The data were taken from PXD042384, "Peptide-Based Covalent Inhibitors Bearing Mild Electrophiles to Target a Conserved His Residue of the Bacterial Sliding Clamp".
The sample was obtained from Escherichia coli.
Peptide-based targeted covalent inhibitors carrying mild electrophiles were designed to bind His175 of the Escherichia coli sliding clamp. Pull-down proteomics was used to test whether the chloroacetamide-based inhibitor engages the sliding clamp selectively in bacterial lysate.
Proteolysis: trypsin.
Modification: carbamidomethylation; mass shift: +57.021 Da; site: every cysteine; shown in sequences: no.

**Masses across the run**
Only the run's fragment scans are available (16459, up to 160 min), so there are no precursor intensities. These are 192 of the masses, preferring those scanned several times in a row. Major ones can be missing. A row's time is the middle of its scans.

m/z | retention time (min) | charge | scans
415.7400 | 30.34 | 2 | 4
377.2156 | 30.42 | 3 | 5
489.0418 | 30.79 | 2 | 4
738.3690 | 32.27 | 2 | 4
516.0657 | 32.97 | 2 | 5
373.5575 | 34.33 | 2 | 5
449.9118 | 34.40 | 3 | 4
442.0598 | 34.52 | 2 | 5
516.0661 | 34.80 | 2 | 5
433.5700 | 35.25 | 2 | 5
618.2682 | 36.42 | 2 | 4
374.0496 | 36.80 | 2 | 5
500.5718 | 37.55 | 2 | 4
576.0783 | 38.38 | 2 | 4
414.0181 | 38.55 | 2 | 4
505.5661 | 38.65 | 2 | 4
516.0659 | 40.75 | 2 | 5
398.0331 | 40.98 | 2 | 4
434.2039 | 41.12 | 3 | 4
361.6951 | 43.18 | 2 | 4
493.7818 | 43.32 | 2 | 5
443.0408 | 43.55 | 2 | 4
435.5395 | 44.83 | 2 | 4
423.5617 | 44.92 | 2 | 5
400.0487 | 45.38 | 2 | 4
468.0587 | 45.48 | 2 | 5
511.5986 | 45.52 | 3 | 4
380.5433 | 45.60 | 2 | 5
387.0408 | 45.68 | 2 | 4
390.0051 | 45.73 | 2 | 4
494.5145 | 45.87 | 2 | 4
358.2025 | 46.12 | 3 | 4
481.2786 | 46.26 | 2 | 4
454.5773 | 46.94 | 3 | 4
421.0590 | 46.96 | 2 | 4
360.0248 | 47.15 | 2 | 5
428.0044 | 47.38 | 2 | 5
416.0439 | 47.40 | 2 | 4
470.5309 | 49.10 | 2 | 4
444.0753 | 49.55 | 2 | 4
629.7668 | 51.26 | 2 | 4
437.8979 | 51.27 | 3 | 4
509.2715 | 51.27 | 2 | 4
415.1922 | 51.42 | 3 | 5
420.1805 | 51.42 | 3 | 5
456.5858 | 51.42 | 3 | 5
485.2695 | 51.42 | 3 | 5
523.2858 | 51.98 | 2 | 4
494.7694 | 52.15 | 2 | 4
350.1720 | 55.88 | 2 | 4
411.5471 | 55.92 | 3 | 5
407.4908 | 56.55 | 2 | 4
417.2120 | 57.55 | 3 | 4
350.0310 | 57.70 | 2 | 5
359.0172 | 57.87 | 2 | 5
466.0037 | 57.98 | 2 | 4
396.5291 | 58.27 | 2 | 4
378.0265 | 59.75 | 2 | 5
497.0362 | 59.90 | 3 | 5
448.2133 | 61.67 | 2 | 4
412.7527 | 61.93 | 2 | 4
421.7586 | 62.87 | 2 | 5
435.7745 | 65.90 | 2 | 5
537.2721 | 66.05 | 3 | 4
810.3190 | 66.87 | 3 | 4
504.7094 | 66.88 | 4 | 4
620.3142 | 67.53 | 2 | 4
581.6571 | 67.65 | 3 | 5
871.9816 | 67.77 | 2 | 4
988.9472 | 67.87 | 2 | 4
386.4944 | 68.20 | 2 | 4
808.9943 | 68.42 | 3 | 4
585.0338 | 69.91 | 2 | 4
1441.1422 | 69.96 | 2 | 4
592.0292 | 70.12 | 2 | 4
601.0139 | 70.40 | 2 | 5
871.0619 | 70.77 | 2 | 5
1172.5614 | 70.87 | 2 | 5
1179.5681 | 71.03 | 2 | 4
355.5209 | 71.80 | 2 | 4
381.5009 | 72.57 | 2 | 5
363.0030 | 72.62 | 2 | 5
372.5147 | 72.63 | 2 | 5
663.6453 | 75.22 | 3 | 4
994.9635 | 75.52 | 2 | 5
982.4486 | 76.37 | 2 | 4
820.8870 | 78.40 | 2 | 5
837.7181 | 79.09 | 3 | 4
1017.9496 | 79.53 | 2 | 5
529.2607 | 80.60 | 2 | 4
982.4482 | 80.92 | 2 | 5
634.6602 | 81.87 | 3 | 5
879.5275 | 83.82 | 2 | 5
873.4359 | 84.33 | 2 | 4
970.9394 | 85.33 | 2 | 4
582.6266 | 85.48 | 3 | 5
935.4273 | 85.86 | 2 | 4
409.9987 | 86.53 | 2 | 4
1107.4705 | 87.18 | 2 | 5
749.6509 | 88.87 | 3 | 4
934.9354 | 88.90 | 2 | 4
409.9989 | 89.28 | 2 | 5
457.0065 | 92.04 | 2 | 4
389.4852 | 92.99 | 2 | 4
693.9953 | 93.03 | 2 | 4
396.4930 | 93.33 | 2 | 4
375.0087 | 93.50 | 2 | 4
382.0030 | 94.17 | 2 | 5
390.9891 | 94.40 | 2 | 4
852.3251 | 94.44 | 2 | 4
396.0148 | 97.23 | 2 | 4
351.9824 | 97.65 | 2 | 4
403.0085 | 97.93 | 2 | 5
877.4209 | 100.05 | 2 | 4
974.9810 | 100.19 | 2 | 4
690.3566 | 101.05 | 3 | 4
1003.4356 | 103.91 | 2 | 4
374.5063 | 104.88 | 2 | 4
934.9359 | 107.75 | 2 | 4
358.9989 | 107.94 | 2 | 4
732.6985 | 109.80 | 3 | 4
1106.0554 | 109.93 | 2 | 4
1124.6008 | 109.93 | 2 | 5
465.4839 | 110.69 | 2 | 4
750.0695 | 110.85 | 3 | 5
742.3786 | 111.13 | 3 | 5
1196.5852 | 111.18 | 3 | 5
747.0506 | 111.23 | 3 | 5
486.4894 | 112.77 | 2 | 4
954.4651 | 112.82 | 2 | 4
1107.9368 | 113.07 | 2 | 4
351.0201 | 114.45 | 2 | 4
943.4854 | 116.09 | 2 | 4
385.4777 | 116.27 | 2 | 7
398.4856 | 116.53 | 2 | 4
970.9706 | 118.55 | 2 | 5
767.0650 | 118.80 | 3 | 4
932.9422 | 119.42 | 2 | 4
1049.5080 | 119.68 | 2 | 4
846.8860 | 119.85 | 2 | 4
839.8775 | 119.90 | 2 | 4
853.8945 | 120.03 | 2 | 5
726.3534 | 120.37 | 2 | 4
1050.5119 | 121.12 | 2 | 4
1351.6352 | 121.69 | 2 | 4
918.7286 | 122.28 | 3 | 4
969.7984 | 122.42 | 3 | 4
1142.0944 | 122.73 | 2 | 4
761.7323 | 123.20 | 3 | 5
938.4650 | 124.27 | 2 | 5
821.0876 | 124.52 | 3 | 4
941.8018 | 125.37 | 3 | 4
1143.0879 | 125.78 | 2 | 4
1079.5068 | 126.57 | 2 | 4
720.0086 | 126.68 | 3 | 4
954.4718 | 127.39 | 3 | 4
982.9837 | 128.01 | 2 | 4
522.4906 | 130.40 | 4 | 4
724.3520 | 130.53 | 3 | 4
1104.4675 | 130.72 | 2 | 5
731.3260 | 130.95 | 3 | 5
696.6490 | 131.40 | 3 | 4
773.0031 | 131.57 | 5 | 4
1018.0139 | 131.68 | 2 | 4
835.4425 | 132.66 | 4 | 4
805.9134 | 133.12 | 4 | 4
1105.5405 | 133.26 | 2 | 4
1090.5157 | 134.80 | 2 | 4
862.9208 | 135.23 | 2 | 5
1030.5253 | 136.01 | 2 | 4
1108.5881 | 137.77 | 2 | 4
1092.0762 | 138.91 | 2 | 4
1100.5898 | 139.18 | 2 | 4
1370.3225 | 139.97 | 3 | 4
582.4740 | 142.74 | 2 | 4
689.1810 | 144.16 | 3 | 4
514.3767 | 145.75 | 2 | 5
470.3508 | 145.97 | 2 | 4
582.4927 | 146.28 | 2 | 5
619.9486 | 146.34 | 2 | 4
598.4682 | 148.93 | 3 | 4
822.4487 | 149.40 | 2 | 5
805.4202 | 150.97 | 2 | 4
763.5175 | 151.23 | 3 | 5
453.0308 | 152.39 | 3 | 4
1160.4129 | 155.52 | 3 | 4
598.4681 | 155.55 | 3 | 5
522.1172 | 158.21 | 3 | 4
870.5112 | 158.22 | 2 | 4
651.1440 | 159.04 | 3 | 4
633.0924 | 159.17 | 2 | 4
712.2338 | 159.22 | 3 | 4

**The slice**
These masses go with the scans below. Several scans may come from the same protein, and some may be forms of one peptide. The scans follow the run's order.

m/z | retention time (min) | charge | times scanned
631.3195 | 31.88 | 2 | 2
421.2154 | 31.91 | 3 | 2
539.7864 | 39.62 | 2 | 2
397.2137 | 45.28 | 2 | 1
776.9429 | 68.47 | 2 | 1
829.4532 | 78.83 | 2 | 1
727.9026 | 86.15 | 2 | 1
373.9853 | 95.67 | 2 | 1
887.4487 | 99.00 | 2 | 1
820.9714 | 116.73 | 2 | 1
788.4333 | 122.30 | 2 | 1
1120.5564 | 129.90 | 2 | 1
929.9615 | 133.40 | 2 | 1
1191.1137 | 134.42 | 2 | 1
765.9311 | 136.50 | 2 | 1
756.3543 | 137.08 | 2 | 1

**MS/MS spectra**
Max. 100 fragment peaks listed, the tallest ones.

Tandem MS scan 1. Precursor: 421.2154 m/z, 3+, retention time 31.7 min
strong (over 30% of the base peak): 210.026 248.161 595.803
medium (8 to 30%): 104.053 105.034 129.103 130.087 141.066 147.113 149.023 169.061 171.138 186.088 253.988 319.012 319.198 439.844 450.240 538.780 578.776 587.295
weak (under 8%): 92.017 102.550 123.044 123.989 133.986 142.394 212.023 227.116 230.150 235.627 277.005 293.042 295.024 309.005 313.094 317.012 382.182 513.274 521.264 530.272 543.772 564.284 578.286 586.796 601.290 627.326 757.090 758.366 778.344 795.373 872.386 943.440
Possible identities:
1. ANQRLDNMATK (0.99)
Protein: Major outer membrane lipoprotein Lpp (lpp, P69778)
Assignments:
147.113 y1
248.161 y2
319.198 y3
450.240 y4
564.284 y5
538.780 y9^2
595.803 y10^2
186.088 b2
235.627 b4^2
943.440 b8
129.103 y1-H2O
130.087 y1-NH3
230.150 y2-H2O
530.272 y9-NH3^2
586.796 y10-H2O^2
587.295 y10-NH3^2
169.061 b2-NH3
227.116 b4-NH3^2
795.373 b7-NH3
104.053 M immonium

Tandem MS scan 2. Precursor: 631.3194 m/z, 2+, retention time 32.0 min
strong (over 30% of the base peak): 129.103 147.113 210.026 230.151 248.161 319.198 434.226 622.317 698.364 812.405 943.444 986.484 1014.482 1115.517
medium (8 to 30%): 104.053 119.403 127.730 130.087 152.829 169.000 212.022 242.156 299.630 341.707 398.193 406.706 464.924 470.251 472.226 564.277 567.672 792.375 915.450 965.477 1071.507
Same neutral mass as scan 1, at another charge and at about the same time. The peaks in common include that scan's b8, y1, y2, y3 and y5.
Possible identities:
1. ANQRLDNMATK (0.99)
Protein: Major outer membrane lipoprotein Lpp (lpp, P69778)
Assignments:
147.113 y1
248.161 y2
319.198 y3
564.277 y5
470.251 b4
698.364 b6
812.405 b7
406.706 b7^2
943.444 b8
472.226 b8^2
1014.482 b9
1115.517 b10
129.103 y1-H2O
130.087 y1-NH3
230.151 y2-H2O
398.193 b7-NH3^2
915.450 a8
986.484 a9
622.317 precursor-H2O^2
104.053 M immonium

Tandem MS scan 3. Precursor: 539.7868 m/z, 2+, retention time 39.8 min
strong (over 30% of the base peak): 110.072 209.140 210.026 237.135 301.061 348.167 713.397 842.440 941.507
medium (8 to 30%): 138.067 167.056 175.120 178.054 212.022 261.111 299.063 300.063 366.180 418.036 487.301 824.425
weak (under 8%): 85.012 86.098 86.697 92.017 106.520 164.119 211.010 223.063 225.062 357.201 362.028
Possible identities:
1. HVEPEQALR (0.99)
Protein: Thiamine-monophosphate kinase (thiL, P0AGG0)
Assignments:
175.120 y1
487.301 y4
713.397 y6
357.201 y6^2
842.440 y7
941.507 y8
237.135 b2
366.180 b3
824.425 y7-H2O
348.167 b3-H2O
209.140 a2
86.098 L/I immonium
110.072 H immonium

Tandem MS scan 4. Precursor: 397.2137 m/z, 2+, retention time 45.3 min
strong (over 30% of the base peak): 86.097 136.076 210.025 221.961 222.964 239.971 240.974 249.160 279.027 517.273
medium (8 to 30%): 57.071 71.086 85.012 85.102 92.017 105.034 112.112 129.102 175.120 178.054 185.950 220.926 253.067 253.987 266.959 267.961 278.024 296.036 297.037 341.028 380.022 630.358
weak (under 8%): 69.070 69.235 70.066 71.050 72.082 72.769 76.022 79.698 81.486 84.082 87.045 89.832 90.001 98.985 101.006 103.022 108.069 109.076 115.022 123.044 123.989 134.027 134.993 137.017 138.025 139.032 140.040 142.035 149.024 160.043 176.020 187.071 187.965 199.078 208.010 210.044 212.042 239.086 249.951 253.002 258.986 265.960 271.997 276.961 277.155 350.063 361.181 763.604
Possible identities:
1. YIGVGER (0.85)
Protein: Signal recognition particle receptor FtsY (ftsY, P10121)
Assignments:
175.120 y1
361.181 y3
517.273 y5
630.358 y6
277.155 b2
249.160 a2
72.082 V immonium
86.097 L/I immonium
136.076 Y immonium

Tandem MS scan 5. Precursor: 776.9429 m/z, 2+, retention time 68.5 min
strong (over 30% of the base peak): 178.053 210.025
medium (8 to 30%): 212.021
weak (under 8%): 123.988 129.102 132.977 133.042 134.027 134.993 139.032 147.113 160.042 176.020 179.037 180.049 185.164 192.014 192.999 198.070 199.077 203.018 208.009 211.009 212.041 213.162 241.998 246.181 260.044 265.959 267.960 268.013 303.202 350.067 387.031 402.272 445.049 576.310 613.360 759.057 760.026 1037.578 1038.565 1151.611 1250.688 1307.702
Possible identities:
1. VLDAVRGSPAANVGVK (0.90)
Protein: Transthyretin (TTR, O46375, Bos taurus), a common contaminant
Assignments:
147.113 y1
246.181 y2
303.202 y3
402.272 y4
613.360 y13^2
213.162 b2
1037.578 b11
1151.611 b12
576.310 b12^2
1250.688 b13
1307.702 b14
129.102 y1-H2O
1038.565 y11-NH3
185.164 a2

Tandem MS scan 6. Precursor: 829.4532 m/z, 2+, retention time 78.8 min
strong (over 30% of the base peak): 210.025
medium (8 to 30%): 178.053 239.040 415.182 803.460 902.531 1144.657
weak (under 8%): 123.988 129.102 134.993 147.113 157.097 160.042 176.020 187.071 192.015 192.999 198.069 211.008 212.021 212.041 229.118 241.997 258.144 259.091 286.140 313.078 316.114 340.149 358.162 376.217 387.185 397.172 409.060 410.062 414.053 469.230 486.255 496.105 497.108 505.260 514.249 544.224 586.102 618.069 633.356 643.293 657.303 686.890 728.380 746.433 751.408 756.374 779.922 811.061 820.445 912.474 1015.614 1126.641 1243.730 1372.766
Possible identities:
1. VGEEVEIVGIKETQK (0.99)
Protein: Elongation factor Tu (tufA, P0A6N3)
Assignments:
147.113 y1
376.217 y3
505.260 y4
633.356 y5
746.433 y6
803.460 y7
902.531 y8
1015.614 y9
1144.657 y10
1243.730 y11
1372.766 y12
686.890 y12^2
751.408 y13^2
779.922 y14^2
157.097 b2
286.140 b3
415.182 b4
514.249 b5
643.293 b6
756.374 b7
912.474 b9
1126.641 y10-H2O
397.172 b4-H2O
129.102 a2
258.144 a3
387.185 a4
486.255 a5
728.380 a7
820.445 precursor-H2O^2
316.114 int. GEE
340.149 int. EEV-H2O
358.162 int. EEV

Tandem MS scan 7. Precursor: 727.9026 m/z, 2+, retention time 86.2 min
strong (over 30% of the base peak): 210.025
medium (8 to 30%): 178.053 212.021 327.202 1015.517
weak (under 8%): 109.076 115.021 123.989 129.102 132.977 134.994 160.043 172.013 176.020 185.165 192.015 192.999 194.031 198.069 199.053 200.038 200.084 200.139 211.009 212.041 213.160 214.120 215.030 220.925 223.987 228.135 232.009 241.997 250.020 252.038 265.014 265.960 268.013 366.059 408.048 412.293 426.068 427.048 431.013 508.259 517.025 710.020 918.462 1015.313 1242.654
Possible identities:
1. IVNLPGSEITQQR (0.90)
Protein: Respiratory nitrate reductase 1 alpha chain (narG, P09152)
Assignments:
918.462 y8
1015.517 y9
508.259 y9^2
1242.654 y11
213.160 b2
327.202 b3
185.165 a2

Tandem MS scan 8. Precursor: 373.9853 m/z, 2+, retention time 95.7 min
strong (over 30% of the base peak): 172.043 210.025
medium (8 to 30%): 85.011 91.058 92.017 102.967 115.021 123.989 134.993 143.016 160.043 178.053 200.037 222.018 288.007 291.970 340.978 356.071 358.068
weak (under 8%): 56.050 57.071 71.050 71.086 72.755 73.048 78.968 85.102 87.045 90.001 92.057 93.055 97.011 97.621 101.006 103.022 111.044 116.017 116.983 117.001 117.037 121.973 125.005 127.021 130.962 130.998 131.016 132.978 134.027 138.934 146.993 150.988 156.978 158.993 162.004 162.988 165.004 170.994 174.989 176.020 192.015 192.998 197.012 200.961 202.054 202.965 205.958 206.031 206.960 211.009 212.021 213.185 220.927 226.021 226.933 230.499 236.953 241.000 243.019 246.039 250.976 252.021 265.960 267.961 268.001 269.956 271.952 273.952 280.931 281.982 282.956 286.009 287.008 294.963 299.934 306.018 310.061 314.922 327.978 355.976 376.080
Possible identities: no peptide assigned

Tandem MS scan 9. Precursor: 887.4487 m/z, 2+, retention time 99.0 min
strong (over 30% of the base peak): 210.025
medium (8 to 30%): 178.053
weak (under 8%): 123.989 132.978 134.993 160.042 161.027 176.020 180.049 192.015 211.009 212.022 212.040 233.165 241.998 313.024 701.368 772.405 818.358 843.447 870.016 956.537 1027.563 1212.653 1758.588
Possible identities:
1. FLDADGQALAANGGNLAR (0.90)
Protein: Glycerate 3-kinase (glxK, P77364)
Assignments:
701.368 y7
772.405 y8
843.447 y9
956.537 y10
1027.563 y11
1212.653 y13
818.358 b8
233.165 a2

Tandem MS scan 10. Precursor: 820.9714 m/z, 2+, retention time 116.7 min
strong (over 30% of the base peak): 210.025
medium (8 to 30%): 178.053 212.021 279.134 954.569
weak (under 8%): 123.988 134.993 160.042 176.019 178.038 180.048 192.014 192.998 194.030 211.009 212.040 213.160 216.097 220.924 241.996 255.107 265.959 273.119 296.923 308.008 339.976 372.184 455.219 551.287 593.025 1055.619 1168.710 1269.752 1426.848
Possible identities:
1. NTGVTLTPAGQLLLSR (0.90)
Protein: HTH-type transcriptional regulator TdcA (tdcA, P0ACQ8)
Assignments:
954.569 y9
1055.619 y10
1168.710 y11
1269.752 y12
216.097 b2
273.119 b3
372.184 b4
255.107 b3-H2O
455.219 b5-H2O

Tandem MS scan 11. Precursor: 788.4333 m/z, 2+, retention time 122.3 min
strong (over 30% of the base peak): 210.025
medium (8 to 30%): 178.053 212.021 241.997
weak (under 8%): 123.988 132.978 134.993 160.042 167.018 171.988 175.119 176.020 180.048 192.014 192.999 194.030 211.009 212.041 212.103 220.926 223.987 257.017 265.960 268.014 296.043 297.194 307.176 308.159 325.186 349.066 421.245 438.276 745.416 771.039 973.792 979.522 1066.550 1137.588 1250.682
Possible identities:
1. NPLLASSFGTGELIR as its M+1 isotope (0.90)
Protein: Glycerate 3-kinase (glxK, P77364)
Assignments:
175.119 y1
745.416 y7
979.522 y9
1066.550 y10
1137.588 y11
1250.682 y12
212.103 b2
325.186 b3
438.276 b4
307.176 b3-H2O
308.159 b3-NH3
421.245 b4-NH3
297.194 a3

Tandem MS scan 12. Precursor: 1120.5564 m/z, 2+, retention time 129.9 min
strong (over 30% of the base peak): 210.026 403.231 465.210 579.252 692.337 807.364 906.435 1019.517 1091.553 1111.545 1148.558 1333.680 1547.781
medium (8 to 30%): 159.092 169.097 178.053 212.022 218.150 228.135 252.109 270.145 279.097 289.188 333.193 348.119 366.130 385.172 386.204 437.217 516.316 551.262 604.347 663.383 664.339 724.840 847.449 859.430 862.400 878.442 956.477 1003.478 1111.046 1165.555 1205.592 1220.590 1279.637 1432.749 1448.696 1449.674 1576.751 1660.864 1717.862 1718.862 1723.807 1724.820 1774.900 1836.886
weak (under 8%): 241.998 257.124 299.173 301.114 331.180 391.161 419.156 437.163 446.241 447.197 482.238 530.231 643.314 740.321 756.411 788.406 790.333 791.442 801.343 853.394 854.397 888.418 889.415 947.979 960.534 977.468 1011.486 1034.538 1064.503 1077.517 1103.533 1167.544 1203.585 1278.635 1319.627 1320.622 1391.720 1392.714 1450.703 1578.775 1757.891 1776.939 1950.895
Possible identities:
1. GSAFGGVKGRSQLPGM[Oxidation]VEDAMK as its M+2 isotope (0.35)
2. GSAFGGVKGRSQLP[Oxidation]GMVEDAMK as its M+2 isotope (0.10)
3. MFGKGGLGNLMKQAQQM[Oxidation]QEK (0.05)
Protein: S-(hydroxymethyl)glutathione dehydrogenase (frmA, Q8X5J4), if the peptide is right
Assignments for the leading candidate:
692.337 y6
1774.900 b18
331.180 y3-H2O
447.197 y4-NH3
1003.478 y19-NH3^2
1757.891 b18-NH3
1111.046 precursor-NH3^2
1111.545 precursor-NH3^2 M+1

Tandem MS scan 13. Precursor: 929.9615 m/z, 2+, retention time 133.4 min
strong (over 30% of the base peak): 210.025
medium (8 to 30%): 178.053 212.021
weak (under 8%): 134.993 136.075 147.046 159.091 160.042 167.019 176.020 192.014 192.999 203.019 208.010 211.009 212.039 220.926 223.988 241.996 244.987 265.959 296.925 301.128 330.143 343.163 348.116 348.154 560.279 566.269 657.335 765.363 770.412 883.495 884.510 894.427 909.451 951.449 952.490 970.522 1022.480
Possible identities:
1. HYTIAALLSPYSYSTTA (0.65)
Protein: Transthyretin (TTR, O46375, Bos taurus), a common contaminant, if the peptide is right
Assignments:
301.128 b2
657.335 b6
770.412 b7
883.495 b8
970.522 b9
136.075 Y immonium

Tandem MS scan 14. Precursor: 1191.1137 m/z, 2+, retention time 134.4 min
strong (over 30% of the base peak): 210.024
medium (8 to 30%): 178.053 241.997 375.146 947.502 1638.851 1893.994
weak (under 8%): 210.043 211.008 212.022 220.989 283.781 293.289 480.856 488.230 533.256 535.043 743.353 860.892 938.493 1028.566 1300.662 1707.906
Possible identities:
1. MGWLPSAPQLGTNPLTIAGEAEK (0.90)
Protein: Respiratory nitrate reductase 1 alpha chain (narG, P09152)
Assignments:
533.256 y5
1028.566 y10
1300.662 y13
1638.851 y16
1893.994 y19
947.502 y19^2
375.146 b3
488.230 b4
743.353 b7
938.493 y19-H2O^2

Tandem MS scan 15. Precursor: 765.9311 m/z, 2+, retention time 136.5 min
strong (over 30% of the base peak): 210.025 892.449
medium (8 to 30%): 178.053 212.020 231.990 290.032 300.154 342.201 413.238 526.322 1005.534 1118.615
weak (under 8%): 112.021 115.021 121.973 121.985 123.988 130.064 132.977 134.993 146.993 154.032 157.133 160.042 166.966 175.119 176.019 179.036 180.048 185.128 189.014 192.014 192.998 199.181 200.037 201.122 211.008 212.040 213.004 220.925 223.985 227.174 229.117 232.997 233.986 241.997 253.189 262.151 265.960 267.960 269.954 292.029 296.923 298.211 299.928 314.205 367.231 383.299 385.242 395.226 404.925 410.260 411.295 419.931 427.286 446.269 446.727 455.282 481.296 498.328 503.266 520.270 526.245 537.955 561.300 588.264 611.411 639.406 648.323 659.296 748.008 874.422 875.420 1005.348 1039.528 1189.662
Possible identities:
1. IDLALLPFSDALSR (0.99)
Protein: Thiamine-monophosphate kinase (thiL, P0AGG0)
Assignments:
175.119 y1
262.151 y2
446.269 y4
561.300 y5
648.323 y6
892.449 y8
446.727 y8^2
1005.534 y9
503.266 y9^2
1118.615 y10
1189.662 y11
229.117 b2
342.201 b3
413.238 b4
526.322 b5
639.406 b6
875.420 y8-NH3
395.226 b4-H2O
201.122 a2
314.205 a3
385.242 a4
498.328 a5
611.411 a6
298.211 int. LAL
300.154 int. DLA
411.295 int. LALL

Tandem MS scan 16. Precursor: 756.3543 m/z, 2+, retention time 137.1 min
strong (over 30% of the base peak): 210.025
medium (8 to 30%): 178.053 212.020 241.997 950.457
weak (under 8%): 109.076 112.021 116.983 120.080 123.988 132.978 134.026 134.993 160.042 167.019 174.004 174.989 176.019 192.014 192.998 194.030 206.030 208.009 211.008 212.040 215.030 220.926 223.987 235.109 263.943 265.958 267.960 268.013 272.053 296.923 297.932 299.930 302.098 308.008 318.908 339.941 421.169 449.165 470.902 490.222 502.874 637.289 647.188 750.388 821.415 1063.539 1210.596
Possible identities:
1. ADDFIEALFARED (0.90)
Protein: Signal recognition particle receptor FtsY (ftsY, P10121)
Assignments:
490.222 y4
637.289 y5
750.388 y6
821.415 y7
950.457 y8
1063.539 y9
1210.596 y10
302.098 b3
449.165 b4
421.169 a4
120.080 F immonium

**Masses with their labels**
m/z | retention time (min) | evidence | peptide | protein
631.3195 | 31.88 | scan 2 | ANQRLDNMATK | lpp
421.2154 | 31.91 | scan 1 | ANQRLDNMATK | lpp
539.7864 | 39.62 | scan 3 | HVEPEQALR | thiL
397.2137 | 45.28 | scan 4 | YIGVGER | ftsY
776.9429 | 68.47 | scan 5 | VLDAVRGSPAANVGVK | TTR of Bos taurus, a contaminant
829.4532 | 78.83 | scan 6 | VGEEVEIVGIKETQK | tufA
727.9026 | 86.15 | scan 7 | IVNLPGSEITQQR | narG
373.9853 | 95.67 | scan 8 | no label | -
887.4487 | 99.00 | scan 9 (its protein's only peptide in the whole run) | FLDADGQALAANGGNLAR | glxK (rests on one peptide)
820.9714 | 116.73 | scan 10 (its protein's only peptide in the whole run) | NTGVTLTPAGQLLLSR | tdcA (rests on one peptide)
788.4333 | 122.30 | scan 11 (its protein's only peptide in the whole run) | NPLLASSFGTGELIR as its M+1 isotope | glxK (rests on one peptide)
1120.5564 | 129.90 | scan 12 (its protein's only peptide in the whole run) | GSAFGGVKGRSQLPGM[Oxidation]VEDAMK as its M+2 isotope (only a guess) | frmA, if the peptide is right (rests on one peptide)
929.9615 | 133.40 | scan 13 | HYTIAALLSPYSYSTTA (uncertain) | TTR of Bos taurus, a contaminant, if the peptide is right
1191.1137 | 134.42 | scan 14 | MGWLPSAPQLGTNPLTIAGEAEK | narG
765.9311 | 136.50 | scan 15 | IDLALLPFSDALSR | thiL
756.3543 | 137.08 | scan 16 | ADDFIEALFARED | ftsY

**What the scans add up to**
- Scans 3 and 15: 2 peptides of Thiamine-monophosphate kinase (thiL, P0AGG0). These scans cover residues 234-256 of its 325 residues.
- Scans 4 and 16: 2 peptides of Signal recognition particle receptor FtsY (ftsY, P10121). These scans cover residues 470-476 and 485-497 of its 497 residues.
- Scans 7 and 14: 2 peptides of Respiratory nitrate reductase 1 alpha chain (narG, P09152). These scans cover residues 653-675 and 1169-1181 of its 1247 residues.
- Scans 9 and 11: 2 peptides of Glycerate 3-kinase (glxK, P77364). These scans cover residues 105-119 and 153-170 of its 381 residues.